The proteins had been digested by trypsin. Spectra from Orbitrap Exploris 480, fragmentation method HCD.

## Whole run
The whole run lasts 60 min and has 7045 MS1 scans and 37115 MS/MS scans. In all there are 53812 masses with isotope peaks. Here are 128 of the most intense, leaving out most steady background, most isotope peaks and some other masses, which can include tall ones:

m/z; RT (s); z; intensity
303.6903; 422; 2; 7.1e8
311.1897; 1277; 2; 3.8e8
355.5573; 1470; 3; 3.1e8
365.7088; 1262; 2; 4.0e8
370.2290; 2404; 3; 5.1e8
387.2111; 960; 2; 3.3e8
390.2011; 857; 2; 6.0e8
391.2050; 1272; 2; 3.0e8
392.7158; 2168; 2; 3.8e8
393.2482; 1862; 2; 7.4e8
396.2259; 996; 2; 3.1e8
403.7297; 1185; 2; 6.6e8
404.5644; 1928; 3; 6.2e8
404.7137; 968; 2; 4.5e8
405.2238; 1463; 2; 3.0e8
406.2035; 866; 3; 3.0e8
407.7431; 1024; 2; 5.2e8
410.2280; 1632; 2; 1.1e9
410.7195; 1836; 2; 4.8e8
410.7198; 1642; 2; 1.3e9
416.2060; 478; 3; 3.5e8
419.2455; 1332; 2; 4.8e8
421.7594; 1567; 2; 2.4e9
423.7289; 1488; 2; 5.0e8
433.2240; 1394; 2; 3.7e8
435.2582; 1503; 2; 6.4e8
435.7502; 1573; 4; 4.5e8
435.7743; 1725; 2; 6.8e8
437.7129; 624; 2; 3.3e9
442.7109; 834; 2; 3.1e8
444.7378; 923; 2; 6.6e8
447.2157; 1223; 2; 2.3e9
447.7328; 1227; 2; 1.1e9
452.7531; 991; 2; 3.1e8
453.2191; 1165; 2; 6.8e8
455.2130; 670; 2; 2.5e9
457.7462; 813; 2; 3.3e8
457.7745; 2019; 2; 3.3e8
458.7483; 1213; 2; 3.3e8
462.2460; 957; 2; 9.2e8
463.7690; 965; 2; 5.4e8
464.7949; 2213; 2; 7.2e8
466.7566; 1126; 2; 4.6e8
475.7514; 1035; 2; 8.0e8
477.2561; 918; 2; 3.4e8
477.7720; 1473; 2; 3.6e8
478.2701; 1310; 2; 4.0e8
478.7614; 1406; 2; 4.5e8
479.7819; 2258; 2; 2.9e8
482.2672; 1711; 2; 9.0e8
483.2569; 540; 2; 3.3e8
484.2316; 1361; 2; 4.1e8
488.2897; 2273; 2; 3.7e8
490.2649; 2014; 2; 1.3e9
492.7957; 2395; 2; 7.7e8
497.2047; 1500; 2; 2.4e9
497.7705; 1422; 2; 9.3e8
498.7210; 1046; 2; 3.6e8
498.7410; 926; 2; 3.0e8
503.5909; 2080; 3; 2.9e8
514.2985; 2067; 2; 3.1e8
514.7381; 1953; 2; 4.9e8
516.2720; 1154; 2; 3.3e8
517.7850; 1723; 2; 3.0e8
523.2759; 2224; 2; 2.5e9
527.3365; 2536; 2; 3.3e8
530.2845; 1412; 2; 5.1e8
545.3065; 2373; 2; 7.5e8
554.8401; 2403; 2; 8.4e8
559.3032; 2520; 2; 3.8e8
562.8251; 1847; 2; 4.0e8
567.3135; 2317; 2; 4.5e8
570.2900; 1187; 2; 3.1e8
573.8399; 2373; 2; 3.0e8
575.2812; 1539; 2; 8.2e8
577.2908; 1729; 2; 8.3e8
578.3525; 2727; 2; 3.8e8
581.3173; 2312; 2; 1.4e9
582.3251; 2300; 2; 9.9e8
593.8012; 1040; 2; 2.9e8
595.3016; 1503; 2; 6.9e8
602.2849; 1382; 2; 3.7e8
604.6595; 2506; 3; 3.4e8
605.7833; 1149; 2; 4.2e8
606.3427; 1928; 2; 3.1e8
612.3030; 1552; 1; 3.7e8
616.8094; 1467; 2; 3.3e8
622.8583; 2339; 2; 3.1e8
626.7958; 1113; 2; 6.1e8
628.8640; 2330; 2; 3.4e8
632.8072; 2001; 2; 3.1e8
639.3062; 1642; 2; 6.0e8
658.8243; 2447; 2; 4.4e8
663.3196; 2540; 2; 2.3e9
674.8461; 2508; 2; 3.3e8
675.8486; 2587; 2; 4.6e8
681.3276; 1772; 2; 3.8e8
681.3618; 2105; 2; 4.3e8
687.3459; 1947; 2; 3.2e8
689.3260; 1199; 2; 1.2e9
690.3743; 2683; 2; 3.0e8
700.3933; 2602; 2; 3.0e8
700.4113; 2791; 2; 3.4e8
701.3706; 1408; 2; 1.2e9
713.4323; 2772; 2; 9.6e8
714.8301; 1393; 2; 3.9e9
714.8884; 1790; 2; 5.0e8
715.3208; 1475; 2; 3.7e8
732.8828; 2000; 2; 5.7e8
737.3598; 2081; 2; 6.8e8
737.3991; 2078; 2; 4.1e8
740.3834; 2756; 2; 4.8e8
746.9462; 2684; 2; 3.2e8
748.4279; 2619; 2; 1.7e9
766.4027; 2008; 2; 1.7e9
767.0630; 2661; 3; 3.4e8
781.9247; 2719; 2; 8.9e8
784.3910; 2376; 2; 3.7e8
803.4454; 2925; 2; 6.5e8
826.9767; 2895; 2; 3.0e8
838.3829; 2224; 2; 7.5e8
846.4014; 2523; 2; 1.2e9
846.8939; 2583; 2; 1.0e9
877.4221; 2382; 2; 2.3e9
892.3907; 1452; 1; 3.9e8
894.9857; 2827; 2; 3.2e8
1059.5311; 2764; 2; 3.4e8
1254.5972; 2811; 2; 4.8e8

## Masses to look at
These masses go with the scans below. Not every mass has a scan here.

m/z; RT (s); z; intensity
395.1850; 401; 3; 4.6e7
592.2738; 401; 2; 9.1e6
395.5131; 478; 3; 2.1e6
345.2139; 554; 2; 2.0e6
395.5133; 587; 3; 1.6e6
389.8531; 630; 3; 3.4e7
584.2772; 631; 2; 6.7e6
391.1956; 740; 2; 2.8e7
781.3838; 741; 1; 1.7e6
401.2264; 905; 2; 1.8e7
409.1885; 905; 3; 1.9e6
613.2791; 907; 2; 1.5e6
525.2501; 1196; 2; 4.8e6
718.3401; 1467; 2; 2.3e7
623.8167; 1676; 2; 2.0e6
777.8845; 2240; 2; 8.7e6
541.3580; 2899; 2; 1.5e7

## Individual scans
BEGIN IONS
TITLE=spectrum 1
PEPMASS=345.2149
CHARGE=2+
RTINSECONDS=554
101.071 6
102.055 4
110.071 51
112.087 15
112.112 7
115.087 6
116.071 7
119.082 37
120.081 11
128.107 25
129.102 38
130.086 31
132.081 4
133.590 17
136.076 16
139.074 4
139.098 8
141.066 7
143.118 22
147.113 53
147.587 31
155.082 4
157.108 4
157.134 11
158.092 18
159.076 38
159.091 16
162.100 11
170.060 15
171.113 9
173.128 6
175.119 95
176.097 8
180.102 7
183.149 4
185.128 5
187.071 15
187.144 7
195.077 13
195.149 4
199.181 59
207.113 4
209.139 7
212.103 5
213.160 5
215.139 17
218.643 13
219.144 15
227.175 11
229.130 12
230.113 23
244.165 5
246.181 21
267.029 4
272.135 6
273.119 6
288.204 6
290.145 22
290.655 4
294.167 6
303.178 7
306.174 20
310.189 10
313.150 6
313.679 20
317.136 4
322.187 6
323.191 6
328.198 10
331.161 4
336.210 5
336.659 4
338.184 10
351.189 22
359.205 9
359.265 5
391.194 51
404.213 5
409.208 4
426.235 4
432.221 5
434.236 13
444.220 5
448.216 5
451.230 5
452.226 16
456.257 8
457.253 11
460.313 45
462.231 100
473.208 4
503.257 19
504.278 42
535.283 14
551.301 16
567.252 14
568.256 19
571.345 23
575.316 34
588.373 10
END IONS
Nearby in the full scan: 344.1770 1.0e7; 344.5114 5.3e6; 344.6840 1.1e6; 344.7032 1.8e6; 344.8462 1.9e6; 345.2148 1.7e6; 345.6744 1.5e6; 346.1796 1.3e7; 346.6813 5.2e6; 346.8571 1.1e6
Proposed peptide: TAGTIVK (0.85)
Assignments: 147.113 y1, 246.181 y2, 359.265 y3, 460.313 y4, 588.373 y6, 230.113 b3, 331.161 b4, 129.102 y1-H2O, 130.086 y1-NH3, 571.345 y6-NH3, 155.082 b2-H2O, 212.103 b3-H2O, 313.150 b4-H2O, 426.235 b5-H2O, 336.210 precursor-H2O++

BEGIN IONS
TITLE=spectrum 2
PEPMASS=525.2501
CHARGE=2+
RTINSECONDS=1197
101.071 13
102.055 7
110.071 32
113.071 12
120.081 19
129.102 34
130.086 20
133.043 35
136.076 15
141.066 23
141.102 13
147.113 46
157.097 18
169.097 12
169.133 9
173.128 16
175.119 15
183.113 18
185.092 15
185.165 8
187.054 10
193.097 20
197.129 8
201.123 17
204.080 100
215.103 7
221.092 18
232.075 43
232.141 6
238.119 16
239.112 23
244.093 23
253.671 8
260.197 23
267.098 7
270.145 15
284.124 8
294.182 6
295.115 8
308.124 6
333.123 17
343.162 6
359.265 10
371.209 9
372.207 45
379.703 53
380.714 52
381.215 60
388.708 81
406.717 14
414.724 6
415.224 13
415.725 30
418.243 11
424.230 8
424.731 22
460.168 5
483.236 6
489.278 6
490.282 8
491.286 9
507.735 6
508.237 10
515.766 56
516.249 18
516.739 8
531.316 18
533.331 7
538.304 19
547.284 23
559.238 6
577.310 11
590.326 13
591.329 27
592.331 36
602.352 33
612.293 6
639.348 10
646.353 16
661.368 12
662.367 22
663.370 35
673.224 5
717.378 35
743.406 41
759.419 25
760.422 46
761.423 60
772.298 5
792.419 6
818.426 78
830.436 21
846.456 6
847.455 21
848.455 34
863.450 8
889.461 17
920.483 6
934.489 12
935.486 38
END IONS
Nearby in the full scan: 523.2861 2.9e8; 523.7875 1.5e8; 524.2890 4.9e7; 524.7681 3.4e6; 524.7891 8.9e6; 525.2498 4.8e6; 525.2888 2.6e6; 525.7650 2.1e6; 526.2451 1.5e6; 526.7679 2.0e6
Proposed peptide: C[+57.0215]ATDAGDVLK (0.99)
Assignments: 147.113 y1, 260.197 y2, 359.265 y3, 531.316 y5, 602.352 y6, 717.378 y7, 818.426 y8, 889.461 y9, 232.075 b2, 333.123 b3, 129.102 y1-H2O, 130.086 y1-NH3, 673.224 b7-H2O, 772.298 b8-H2O, 133.043 a1, 204.080 a2, 516.249 precursor-H2O++, 516.739 precursor-NH3++, 244.093 internal-DAG, 343.162 internal-AGDV

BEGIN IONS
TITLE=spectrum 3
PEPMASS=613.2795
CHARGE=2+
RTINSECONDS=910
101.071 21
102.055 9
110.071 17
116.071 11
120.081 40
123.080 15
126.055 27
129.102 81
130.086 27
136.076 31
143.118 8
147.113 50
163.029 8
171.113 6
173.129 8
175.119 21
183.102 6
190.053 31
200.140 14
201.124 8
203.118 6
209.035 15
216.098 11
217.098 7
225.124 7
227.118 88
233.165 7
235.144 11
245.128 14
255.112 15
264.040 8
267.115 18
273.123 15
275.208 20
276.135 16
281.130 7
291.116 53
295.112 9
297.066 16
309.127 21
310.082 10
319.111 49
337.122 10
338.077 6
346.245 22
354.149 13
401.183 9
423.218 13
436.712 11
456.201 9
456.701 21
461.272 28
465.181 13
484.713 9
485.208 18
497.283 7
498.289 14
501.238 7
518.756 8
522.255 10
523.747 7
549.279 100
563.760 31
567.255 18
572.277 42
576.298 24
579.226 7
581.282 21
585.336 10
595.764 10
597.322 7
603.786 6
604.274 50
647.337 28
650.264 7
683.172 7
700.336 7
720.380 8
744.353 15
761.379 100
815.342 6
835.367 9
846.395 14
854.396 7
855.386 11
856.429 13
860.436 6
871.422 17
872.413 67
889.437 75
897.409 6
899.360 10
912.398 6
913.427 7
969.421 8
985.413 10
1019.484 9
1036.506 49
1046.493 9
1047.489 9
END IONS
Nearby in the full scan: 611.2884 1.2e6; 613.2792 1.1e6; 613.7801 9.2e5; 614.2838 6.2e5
Proposed peptide: [+42.0106]-M[+15.9949]FQNADDAKK (0.99)
Assignments: 147.113 y1, 275.208 y2, 346.245 y3, 461.272 y4, 576.298 y5, 647.337 y6, 761.379 y7, 889.437 y8, 1036.506 y9, 518.756 y9++, 190.053 b1, 337.122 b2, 465.181 b3, 579.226 b4, 650.264 b5, 129.102 y1-H2O, 130.086 y1-NH3, 744.353 y7-NH3, 871.422 y8-H2O, 872.413 y8-NH3, 436.712 y8-NH3++, 1019.484 y9-NH3, 273.123 b2-CH4SO, 319.111 b2-H2O, 401.183 b3-CH4SO, 309.127 a2, 581.282 precursor-CH4SO++, 604.274 precursor-H2O++, 200.140 internal-AK, 276.135 internal-FQ, 101.071 imm Q, 120.081 imm F

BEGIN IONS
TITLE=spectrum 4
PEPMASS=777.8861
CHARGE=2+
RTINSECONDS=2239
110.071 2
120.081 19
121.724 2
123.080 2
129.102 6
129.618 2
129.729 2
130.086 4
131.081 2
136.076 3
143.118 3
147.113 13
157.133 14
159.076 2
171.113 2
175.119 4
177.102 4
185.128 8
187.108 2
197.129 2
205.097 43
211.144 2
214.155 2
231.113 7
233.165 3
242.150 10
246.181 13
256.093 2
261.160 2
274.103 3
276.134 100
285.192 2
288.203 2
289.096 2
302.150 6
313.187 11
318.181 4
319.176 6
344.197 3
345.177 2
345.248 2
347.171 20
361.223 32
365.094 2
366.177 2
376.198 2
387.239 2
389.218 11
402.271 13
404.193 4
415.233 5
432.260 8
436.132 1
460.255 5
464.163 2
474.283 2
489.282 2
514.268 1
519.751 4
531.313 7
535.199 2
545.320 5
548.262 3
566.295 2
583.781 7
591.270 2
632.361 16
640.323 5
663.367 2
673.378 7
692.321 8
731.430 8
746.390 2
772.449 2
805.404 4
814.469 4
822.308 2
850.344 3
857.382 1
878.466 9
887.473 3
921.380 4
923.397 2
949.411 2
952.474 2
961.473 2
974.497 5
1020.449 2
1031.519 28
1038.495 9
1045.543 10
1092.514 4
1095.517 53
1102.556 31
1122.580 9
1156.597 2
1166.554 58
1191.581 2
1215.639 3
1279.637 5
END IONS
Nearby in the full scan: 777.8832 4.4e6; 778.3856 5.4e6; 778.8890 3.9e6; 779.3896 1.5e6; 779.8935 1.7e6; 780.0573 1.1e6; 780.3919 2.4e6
Proposed peptide: FGAIAGC[+57.0215]M[+15.9949]VTEGVVK (0.99)
Assignments: 147.113 y1, 246.181 y2, 345.248 y3, 402.271 y4, 531.313 y5, 632.361 y6, 731.430 y7, 878.466 y8, 1038.495 y9, 519.751 y9++, 1095.517 y10, 548.262 y10++, 1166.554 y11, 583.781 y11++, 1279.637 y12, 640.323 y12++, 205.097 b2, 276.134 b3, 389.218 b4, 460.255 b5, 129.102 y1-H2O, 130.086 y1-NH3, 814.469 y8-CH4SO, 974.497 y9-CH4SO, 1031.519 y10-CH4SO, 1102.556 y11-CH4SO, 1215.639 y12-CH4SO, 177.102 a2, 361.223 a4, 432.260 a5, 157.133 internal-AI-CO, 185.128 internal-AI, 242.150 internal-GAI, 289.096 internal-AGC[+57.0215], 313.187 internal-GAIA, 365.094 internal-GC[+57.0215]M[+15.9949], 436.132 internal-AGC[+57.0215]M[+15.9949], 464.163 internal-GC[+57.0215]M[+15.9949]V, 120.081 imm F

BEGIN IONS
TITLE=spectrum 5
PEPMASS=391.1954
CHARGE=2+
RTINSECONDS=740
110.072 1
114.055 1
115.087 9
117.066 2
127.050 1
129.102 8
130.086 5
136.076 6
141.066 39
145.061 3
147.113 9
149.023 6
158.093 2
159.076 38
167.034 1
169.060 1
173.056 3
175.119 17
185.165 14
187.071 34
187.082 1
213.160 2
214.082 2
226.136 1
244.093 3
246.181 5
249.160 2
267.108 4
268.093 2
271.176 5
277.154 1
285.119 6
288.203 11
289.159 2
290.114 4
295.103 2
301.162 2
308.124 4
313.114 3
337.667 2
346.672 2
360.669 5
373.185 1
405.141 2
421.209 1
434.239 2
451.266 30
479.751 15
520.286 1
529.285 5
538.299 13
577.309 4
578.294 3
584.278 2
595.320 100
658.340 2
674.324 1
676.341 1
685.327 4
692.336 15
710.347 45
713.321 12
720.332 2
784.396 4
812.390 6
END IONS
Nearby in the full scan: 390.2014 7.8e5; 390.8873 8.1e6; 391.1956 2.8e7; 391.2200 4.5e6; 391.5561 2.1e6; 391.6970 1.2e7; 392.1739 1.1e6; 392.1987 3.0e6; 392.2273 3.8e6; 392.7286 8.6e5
Proposed peptide: ADGSYIR (0.99)
Assignments: 175.119 y1, 288.203 y2, 451.266 y3, 538.299 y4, 595.320 y5, 710.347 y6, 187.071 b2, 244.093 b3, 158.093 y1-NH3, 271.176 y2-NH3, 434.239 y3-NH3, 520.286 y4-H2O, 577.309 y5-H2O, 578.294 y5-NH3, 289.159 y5-H2O++, 692.336 y6-H2O, 346.672 y6-H2O++, 169.060 b2-H2O, 313.114 b4-H2O, 159.076 a2, 117.066 internal-GS-CO, 127.050 internal-GS-H2O, 145.061 internal-GS, 173.056 internal-DG, 249.160 internal-YI-CO, 277.154 internal-YI, 290.114 internal-GSY-H2O, 308.124 internal-GSY, 421.209 internal-GSYI, 136.076 imm Y

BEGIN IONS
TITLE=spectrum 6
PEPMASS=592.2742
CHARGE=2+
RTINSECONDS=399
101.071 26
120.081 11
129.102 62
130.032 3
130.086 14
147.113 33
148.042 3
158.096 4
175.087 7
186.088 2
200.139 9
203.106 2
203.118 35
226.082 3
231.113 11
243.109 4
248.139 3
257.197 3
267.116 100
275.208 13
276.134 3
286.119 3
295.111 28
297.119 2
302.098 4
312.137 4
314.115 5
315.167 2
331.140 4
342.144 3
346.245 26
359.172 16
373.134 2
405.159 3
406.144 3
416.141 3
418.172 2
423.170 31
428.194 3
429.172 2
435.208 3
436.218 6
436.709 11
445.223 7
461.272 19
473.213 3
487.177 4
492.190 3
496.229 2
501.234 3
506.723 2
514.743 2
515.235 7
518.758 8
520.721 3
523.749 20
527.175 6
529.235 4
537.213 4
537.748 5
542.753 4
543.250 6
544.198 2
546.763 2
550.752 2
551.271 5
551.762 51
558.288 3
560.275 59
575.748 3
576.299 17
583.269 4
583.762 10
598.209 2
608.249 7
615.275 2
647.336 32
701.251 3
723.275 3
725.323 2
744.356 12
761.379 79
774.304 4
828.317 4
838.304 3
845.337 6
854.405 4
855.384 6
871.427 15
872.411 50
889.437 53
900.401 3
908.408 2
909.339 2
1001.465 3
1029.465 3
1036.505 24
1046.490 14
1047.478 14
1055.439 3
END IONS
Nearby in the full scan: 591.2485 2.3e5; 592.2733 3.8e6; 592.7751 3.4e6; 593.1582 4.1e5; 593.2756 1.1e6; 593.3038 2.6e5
Relative to scan 3, the neutral mass is about 42.01 Da lighter. Shared peaks include scan 3's y3, y4, y5, y6, y7, y8, y9 and y9++. Moved by the same mass: scan 3's b2 to 295.111, b3 to 423.170, b4 to 537.213, b5 to 608.249.
Proposed peptide: M[+15.9949]FQNADDAKK (0.99)
Assignments: 147.113 y1, 275.208 y2, 346.245 y3, 461.272 y4, 576.299 y5, 647.336 y6, 761.379 y7, 889.437 y8, 445.223 y8++, 1036.505 y9, 518.758 y9++, 295.111 b2, 423.170 b3, 537.213 b4, 608.249 b5, 723.275 b6, 838.304 b7, 909.339 b8, 129.102 y1-H2O, 130.086 y1-NH3, 257.197 y2-H2O, 558.288 y5-H2O, 315.167 y6-H2O++, 744.356 y7-NH3, 871.427 y8-H2O, 872.411 y8-NH3, 436.218 y8-H2O++, 436.709 y8-NH3++, 231.113 b2-CH4SO, 359.172 b3-CH4SO, 405.159 b3-H2O, 406.144 b3-NH3, 473.213 b4-CH4SO, 774.304 b7-CH4SO, 845.337 b8-CH4SO, 267.116 a2, 560.275 precursor-CH4SO++, 583.269 precursor-H2O++, 583.762 precursor-NH3++, 186.088 internal-NA, 200.139 internal-AK, 243.109 internal-QN, 248.139 internal-FQ-CO, 276.134 internal-FQ, 302.098 internal-ADD, 373.134 internal-ADDA, 416.141 internal-NADD, 429.172 internal-QNAD, 101.071 imm Q, 120.081 imm F

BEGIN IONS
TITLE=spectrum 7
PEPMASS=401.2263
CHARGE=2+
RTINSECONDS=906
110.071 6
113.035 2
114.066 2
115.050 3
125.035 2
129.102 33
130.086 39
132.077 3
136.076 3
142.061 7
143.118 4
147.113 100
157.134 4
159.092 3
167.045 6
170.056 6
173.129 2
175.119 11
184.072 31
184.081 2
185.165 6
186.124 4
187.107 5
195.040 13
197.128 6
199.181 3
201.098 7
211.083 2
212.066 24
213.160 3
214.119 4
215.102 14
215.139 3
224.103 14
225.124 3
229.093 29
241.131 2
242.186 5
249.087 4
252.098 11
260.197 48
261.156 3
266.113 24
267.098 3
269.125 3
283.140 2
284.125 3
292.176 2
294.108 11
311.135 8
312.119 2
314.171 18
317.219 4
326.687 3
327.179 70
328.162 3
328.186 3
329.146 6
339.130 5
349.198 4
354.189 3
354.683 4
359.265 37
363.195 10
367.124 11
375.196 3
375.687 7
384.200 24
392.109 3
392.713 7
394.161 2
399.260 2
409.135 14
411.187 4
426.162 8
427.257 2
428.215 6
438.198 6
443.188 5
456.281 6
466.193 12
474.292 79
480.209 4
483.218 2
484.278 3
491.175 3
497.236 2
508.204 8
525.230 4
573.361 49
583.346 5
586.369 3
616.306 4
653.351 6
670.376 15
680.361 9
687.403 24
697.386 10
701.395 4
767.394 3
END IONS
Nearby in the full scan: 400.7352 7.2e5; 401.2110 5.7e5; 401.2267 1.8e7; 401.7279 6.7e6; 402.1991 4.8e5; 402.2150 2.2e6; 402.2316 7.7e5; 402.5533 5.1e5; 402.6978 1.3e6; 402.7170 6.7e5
Proposed peptide: NNVDVIK (0.99)
Assignments: 147.113 y1, 260.197 y2, 359.265 y3, 474.292 y4, 573.361 y5, 687.403 y6, 229.093 b2, 328.162 b3, 443.188 b4, 129.102 y1-H2O, 130.086 y1-NH3, 242.186 y2-H2O, 456.281 y4-H2O, 670.376 y6-NH3, 211.083 b2-H2O, 212.066 b2-NH3, 311.135 b3-NH3, 426.162 b4-NH3, 525.230 b5-NH3, 201.098 a2, 392.713 precursor-NH3++, 185.165 internal-VI-CO, 186.124 internal-NV-CO, 187.107 internal-VD-CO, 213.160 internal-VI, 214.119 internal-NV, 215.102 internal-VD, 314.171 internal-VDV, 328.186 internal-DVI, 329.146 internal-NVD, 427.257 internal-VDVI, 428.215 internal-NVDV

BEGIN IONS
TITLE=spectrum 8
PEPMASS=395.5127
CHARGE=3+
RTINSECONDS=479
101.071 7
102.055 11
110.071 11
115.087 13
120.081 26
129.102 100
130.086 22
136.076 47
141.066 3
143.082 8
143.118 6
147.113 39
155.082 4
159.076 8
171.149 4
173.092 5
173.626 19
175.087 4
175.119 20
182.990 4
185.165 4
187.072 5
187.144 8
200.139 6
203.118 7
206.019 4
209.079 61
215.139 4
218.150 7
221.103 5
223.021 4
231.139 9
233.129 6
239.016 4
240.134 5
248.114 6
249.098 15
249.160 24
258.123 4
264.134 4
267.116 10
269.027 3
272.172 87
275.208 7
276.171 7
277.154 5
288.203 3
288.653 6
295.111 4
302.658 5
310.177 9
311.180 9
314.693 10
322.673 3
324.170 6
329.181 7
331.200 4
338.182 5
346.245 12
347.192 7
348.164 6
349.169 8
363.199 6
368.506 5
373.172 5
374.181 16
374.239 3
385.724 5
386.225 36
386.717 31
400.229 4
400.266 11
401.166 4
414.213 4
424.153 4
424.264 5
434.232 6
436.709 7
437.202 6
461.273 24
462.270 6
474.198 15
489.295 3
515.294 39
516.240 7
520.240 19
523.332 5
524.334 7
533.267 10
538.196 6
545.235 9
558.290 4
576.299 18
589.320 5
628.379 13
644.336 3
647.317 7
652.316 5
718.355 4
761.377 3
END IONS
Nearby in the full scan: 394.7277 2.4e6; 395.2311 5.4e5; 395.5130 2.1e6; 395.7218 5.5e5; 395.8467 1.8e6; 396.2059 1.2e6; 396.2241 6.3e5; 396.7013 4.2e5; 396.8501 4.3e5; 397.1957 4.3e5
Against scan 6, this peptide measures about 0.98 Da heavier. Recurring here: that scan's b2, y1, y2, y3, y4, y5 and y7. Shifted by that mass: scan 6's b3 to 424.153, b4 to 538.196.
Proposed peptide: M[+15.9949]FQ[+0.9840]NADDAKK (0.95)
Assignments: 147.113 y1, 275.208 y2, 346.245 y3, 173.626 y3++, 461.273 y4, 231.139 y4++, 576.299 y5, 288.653 y5++, 324.170 y6++, 761.377 y7, 295.111 b2, 424.153 b3, 538.196 b4, 129.102 y1-H2O, 130.086 y1-NH3, 558.290 y5-H2O, 436.709 y8-H2O++, 437.202 y8-NH3++, 474.198 b4-CH4SO, 545.235 b5-CH4SO, 267.116 a2, 374.181 precursor-CH4SO+++, 120.081 imm F

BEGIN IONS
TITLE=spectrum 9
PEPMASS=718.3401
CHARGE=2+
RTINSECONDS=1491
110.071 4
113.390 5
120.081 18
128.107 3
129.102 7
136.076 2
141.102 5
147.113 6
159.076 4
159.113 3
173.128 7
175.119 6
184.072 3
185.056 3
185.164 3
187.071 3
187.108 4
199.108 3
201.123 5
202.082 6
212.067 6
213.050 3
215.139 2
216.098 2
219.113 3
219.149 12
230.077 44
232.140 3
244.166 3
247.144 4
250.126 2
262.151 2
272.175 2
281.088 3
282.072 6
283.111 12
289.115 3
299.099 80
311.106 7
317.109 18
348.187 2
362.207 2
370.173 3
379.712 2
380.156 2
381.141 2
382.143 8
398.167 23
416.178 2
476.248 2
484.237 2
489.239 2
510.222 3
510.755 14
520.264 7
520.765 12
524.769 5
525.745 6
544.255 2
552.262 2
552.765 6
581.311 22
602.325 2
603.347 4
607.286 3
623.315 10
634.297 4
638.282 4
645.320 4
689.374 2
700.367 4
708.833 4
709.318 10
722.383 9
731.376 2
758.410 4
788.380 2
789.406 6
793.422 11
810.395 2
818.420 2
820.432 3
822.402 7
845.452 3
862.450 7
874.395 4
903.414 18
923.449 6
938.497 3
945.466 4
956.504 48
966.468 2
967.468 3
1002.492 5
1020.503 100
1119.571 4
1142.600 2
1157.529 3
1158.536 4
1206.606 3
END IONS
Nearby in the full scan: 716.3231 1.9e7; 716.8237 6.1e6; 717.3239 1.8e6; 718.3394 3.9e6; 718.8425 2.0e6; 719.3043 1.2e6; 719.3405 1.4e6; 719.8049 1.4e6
Proposed peptide: NDSVPTLAQM[+15.9949]TDK (0.99)
Assignments: 147.113 y1, 510.222 y4, 638.282 y5, 709.318 y6, 822.402 y7, 923.449 y8, 1020.503 y9, 510.755 y9++, 1119.571 y10, 1206.606 y11, 230.077 b2, 317.109 b3, 416.178 b4, 129.102 y1-H2O, 645.320 y6-CH4SO, 956.504 y9-CH4SO, 1002.492 y9-H2O, 1142.600 y11-CH4SO, 212.067 b2-H2O, 213.050 b2-NH3, 299.099 b3-H2O, 398.167 b4-H2O, 202.082 a2, 289.115 a3, 159.113 internal-SV-CO, 187.108 internal-SV, 199.108 internal-PT, 215.139 internal-TL

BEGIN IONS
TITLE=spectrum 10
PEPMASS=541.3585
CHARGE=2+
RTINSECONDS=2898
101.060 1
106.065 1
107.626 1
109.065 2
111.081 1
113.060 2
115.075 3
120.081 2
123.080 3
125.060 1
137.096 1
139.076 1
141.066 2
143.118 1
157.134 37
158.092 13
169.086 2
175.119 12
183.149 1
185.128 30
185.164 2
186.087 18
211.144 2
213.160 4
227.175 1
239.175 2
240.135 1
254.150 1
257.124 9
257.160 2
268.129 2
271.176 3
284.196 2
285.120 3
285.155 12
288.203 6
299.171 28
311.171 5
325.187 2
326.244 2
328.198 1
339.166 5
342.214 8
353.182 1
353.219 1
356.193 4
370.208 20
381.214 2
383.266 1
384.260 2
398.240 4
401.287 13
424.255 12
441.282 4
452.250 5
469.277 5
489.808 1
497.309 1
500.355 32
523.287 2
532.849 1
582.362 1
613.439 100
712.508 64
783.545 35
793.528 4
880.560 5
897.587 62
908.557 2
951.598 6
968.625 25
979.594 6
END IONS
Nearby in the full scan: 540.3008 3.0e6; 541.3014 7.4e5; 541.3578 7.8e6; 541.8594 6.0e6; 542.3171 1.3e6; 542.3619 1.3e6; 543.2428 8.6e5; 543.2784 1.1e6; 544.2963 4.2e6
Proposed peptide: not identified

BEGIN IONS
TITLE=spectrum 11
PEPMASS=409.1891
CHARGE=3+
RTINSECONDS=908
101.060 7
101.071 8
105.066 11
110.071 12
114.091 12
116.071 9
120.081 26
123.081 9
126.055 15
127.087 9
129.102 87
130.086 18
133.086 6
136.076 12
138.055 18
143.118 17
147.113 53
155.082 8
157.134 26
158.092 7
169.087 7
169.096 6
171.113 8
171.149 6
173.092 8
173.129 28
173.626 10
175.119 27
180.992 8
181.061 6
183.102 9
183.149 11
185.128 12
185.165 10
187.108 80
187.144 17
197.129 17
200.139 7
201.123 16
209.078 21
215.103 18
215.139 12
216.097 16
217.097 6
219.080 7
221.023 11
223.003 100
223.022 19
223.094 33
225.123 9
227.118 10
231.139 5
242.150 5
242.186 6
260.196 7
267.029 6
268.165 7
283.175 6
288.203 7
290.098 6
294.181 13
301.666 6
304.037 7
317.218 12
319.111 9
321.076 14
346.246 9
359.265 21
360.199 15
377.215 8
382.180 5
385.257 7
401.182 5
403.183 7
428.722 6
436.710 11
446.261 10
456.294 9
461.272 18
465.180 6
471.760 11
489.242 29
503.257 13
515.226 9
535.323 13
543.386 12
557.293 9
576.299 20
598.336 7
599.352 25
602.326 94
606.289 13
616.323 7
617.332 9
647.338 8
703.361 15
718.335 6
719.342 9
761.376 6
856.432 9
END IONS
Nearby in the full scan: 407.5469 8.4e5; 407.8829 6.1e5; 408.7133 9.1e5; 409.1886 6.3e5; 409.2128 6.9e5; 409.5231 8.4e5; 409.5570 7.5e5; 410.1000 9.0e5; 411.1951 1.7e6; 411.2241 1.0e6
The same neutral mass as scan 3, at another charge and at about the same time. Recurring here: that scan's b3, y1, y3, y4, y5, y6 and y7.
Proposed peptide: [+42.0106]-M[+15.9949]FQNADDAKK (0.90)
Assignments: 147.113 y1, 346.246 y3, 173.626 y3++, 461.272 y4, 231.139 y4++, 576.299 y5, 647.338 y6, 761.376 y7, 465.180 b3, 129.102 y1-H2O, 130.086 y1-NH3, 436.710 y8-NH3++, 319.111 b2-H2O, 401.182 b3-CH4SO, 515.226 b4-CH4SO, 403.183 precursor-H2O+++, 101.071 imm Q, 120.081 imm F

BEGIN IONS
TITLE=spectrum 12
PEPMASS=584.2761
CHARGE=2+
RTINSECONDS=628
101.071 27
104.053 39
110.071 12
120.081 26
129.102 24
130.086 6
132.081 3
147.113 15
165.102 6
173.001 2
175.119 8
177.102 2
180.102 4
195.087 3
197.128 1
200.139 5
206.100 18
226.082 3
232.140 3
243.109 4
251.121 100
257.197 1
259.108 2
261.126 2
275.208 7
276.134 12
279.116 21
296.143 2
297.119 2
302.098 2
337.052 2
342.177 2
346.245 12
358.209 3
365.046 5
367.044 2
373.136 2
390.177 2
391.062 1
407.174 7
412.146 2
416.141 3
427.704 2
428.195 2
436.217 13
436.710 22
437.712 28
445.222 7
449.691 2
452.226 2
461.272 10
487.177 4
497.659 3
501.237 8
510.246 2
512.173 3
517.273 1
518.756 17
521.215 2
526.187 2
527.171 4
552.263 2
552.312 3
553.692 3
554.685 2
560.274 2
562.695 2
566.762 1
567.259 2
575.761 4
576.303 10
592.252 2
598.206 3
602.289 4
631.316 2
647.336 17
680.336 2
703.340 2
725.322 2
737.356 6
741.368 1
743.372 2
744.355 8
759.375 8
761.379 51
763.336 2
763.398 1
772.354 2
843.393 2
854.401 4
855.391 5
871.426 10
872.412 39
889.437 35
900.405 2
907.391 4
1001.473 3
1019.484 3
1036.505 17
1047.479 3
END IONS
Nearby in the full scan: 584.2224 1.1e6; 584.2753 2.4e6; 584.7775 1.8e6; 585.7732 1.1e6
Against scan 6, the neutral mass is about 16.00 Da lighter. Shared peaks include that scan's y4, y5, y6, y7, y8, y8++, y9 and y9++. Shifted by that mass: that scan's b2 to 279.116, b3 to 407.174, b4 to 521.215, b5 to 592.252.
Proposed peptide: MFQNADDAKK (0.99)
Assignments: 147.113 y1, 275.208 y2, 346.245 y3, 461.272 y4, 576.303 y5, 647.336 y6, 761.379 y7, 889.437 y8, 445.222 y8++, 1036.505 y9, 518.756 y9++, 279.116 b2, 407.174 b3, 521.215 b4, 592.252 b5, 129.102 y1-H2O, 130.086 y1-NH3, 257.197 y2-H2O, 743.372 y7-H2O, 744.355 y7-NH3, 871.426 y8-H2O, 872.412 y8-NH3, 436.217 y8-H2O++, 436.710 y8-NH3++, 1019.484 y9-NH3, 510.246 y9-NH3++, 251.121 a2, 575.761 precursor-NH3++, 200.139 internal-AK, 243.109 internal-QN, 276.134 internal-FQ, 302.098 internal-ADD, 373.136 internal-ADDA, 390.177 internal-FQN, 416.141 internal-NADD, 101.071 imm Q, 104.053 imm M, 120.081 imm F

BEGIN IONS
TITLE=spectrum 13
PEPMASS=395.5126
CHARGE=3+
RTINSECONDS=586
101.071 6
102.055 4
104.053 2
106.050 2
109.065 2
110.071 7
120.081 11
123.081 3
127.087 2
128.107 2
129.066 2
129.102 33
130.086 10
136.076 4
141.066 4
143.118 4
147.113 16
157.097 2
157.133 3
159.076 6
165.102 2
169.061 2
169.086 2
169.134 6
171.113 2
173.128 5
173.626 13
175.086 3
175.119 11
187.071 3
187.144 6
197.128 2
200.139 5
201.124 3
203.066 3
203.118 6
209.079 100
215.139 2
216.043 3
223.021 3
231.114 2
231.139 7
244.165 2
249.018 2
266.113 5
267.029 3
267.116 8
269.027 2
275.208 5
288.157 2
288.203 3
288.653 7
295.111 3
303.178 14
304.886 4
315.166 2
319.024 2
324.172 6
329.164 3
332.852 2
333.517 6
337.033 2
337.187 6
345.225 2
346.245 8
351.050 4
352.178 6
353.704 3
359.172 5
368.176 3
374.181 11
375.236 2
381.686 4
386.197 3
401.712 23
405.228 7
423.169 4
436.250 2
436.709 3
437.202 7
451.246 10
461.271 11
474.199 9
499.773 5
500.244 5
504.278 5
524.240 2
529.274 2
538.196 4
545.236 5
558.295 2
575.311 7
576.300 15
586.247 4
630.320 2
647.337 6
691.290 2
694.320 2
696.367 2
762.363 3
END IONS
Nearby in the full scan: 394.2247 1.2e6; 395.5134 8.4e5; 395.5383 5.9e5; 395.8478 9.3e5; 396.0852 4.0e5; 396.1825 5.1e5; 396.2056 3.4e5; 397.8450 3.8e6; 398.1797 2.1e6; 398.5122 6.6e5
The same precursor as scan 8, but 2 min later. A modification may sit on another residue here, which would move the fragments between the two sites. Shared peaks include that scan's y2, y3, y3++, y4, y4++, y5, y5++ and y6++.
Proposed peptide: M[+15.9949]FQN[+0.9840]ADDAKK (0.99)
Assignments: 147.113 y1, 275.208 y2, 346.245 y3, 173.626 y3++, 461.271 y4, 231.139 y4++, 576.300 y5, 288.653 y5++, 647.337 y6, 324.172 y6++, 762.363 y7, 381.686 y7++, 295.111 b2, 423.169 b3, 538.196 b4, 129.102 y1-H2O, 130.086 y1-NH3, 315.166 y6-H2O++, 436.709 y8-H2O++, 437.202 y8-NH3++, 231.114 b2-CH4SO, 359.172 b3-CH4SO, 474.199 b4-CH4SO, 545.236 b5-CH4SO, 267.116 a2, 374.181 precursor-CH4SO+++, 101.071 imm Q, 104.053 imm M, 120.081 imm F

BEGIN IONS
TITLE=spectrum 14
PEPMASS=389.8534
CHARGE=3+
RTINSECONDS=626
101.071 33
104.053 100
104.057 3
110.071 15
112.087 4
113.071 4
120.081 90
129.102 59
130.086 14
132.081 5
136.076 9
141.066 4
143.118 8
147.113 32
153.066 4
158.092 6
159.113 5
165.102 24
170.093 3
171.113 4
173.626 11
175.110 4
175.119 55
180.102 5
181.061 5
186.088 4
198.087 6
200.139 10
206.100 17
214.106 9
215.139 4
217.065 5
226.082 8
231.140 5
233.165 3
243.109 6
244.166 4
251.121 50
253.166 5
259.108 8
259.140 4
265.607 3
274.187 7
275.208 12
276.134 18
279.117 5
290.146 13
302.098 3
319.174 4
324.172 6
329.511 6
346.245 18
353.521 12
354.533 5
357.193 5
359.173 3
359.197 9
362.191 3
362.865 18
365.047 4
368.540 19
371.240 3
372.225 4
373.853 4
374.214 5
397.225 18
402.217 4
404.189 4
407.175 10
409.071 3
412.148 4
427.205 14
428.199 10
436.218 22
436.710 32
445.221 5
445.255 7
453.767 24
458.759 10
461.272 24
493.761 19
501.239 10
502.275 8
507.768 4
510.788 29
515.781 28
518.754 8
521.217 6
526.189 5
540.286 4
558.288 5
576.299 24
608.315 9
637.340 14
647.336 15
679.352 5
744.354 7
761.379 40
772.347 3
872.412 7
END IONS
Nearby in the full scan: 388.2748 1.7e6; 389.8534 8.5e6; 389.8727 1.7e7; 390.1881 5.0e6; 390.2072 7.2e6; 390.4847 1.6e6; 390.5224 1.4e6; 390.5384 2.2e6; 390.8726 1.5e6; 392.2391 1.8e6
The same neutral mass as scan 12, at another charge and at about the same time. Shared peaks include scan 12's y2, y3, y4, y5, y6, y7, y8++ and y9++.
Proposed peptide: MFQNADDAKK (0.99)
Assignments: 147.113 y1, 275.208 y2, 346.245 y3, 173.626 y3++, 461.272 y4, 231.140 y4++, 576.299 y5, 647.336 y6, 324.172 y6++, 761.379 y7, 445.221 y8++, 518.754 y9++, 279.117 b2, 407.175 b3, 521.217 b4, 129.102 y1-H2O, 130.086 y1-NH3, 558.288 y5-H2O, 744.354 y7-NH3, 872.412 y8-NH3, 436.218 y8-H2O++, 436.710 y8-NH3++, 251.121 a2, 158.092 internal-NA-CO, 186.088 internal-NA, 200.139 internal-AK, 243.109 internal-QN, 276.134 internal-FQ, 302.098 internal-ADD, 101.071 imm Q, 104.053 imm M, 120.081 imm F

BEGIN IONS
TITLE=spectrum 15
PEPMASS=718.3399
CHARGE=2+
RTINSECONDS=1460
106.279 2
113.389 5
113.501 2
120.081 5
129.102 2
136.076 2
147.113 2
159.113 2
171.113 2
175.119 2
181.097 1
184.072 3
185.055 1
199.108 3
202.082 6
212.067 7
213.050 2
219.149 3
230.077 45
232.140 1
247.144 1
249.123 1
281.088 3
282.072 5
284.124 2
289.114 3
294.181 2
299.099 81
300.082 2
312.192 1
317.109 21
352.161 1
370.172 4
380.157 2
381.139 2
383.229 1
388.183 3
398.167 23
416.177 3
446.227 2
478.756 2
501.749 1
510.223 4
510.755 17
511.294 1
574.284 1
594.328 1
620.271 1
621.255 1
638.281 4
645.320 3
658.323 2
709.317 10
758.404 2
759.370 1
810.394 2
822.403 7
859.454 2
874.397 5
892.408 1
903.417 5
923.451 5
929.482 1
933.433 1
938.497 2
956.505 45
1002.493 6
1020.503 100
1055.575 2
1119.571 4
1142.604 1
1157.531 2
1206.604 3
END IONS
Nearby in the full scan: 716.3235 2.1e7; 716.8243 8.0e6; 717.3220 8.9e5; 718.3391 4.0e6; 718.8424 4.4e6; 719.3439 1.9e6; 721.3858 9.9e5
Same precursor as scan 9. Shared peaks include that scan's y5, y6, y7, y8, y9, y9++, y10 and y11.
Proposed peptide: NDSVPTLAQM[+15.9949]TDK (0.99)
Assignments: 147.113 y1, 510.223 y4, 638.281 y5, 709.317 y6, 822.403 y7, 923.451 y8, 1020.503 y9, 510.755 y9++, 1119.571 y10, 1206.604 y11, 230.077 b2, 317.109 b3, 416.177 b4, 129.102 y1-H2O, 446.227 y4-CH4SO, 574.284 y5-CH4SO, 620.271 y5-H2O, 621.255 y5-NH3, 645.320 y6-CH4SO, 758.404 y7-CH4SO, 859.454 y8-CH4SO, 956.505 y9-CH4SO, 1002.493 y9-H2O, 478.756 y9-CH4SO++, 501.749 y9-H2O++, 1055.575 y10-CH4SO, 1142.604 y11-CH4SO, 212.067 b2-H2O, 213.050 b2-NH3, 299.099 b3-H2O, 300.082 b3-NH3, 398.167 b4-H2O, 202.082 a2, 289.114 a3, 388.183 a4, 171.113 internal-PT-CO, 181.097 internal-PT-H2O, 199.108 internal-PT, 294.181 internal-PTL-H2O, 312.192 internal-PTL, 383.229 internal-PTLA, 658.323 internal-PTLAQM[+15.9949]

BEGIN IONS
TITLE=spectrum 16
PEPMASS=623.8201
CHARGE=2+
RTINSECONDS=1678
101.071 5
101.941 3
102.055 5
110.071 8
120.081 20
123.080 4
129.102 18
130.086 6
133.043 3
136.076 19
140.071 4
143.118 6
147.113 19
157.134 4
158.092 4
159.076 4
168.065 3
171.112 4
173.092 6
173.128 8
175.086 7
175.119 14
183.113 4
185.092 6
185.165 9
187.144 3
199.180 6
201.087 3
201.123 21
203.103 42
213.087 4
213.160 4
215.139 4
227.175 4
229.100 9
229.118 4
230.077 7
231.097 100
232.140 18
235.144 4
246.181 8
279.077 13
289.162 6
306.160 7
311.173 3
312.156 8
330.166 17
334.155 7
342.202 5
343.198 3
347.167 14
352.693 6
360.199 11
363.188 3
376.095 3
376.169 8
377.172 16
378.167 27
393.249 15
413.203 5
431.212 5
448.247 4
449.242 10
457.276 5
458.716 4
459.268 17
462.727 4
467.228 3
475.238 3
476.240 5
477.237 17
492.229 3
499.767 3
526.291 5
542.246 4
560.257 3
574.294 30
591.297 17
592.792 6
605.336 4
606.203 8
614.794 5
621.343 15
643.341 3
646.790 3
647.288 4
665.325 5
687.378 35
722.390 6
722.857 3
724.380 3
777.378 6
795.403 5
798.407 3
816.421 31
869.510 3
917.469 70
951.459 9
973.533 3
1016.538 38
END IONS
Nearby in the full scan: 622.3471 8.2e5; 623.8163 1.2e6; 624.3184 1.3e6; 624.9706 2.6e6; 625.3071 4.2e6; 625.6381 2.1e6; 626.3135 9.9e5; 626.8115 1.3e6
Proposed peptide: TEVTEIDVAGGR (0.50); or TEVTELDVAGGR (0.50)
Mass alone cannot separate the I and L versions.
Assignments under the best match: 175.119 y1, 232.140 y2, 289.162 y3, 360.199 y4, 459.268 y5, 574.294 y6, 687.378 y7, 816.421 y8, 917.469 y9, 1016.538 y10, 231.097 b2, 330.166 b3, 431.212 b4, 560.257 b5, 158.092 y1-NH3, 798.407 y8-H2O, 499.767 y10-H2O++, 213.087 b2-H2O, 312.156 b3-H2O, 413.203 b4-H2O, 542.246 b5-H2O, 203.103 a2, 143.118 internal-VA-CO, 171.112 internal-VA, 173.128 internal-VT-CO, 183.113 internal-VT-H2O, 201.123 internal-VT, 229.118 internal-EV, 102.055 imm E

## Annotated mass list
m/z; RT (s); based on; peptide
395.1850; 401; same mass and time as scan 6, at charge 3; M[+15.9949]FQNADDAKK
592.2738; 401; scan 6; M[+15.9949]FQNADDAKK
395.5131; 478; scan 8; M[+15.9949]FQ[+0.9840]NADDAKK
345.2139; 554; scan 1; TAGTIVK
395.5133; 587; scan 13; M[+15.9949]FQN[+0.9840]ADDAKK
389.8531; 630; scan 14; MFQNADDAKK
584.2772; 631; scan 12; MFQNADDAKK
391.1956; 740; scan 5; ADGSYIR
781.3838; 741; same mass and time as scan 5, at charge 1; ADGSYIR
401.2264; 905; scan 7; NNVDVIK
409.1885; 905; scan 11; [+42.0106]-M[+15.9949]FQNADDAKK
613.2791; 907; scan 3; [+42.0106]-M[+15.9949]FQNADDAKK
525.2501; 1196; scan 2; C[+57.0215]ATDAGDVLK
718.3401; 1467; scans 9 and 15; NDSVPTLAQM[+15.9949]TDK
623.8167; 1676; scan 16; TEVTEIDVAGGR (I or L uncertain)
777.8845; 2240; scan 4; FGAIAGC[+57.0215]M[+15.9949]VTEGVVK
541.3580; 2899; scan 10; unknown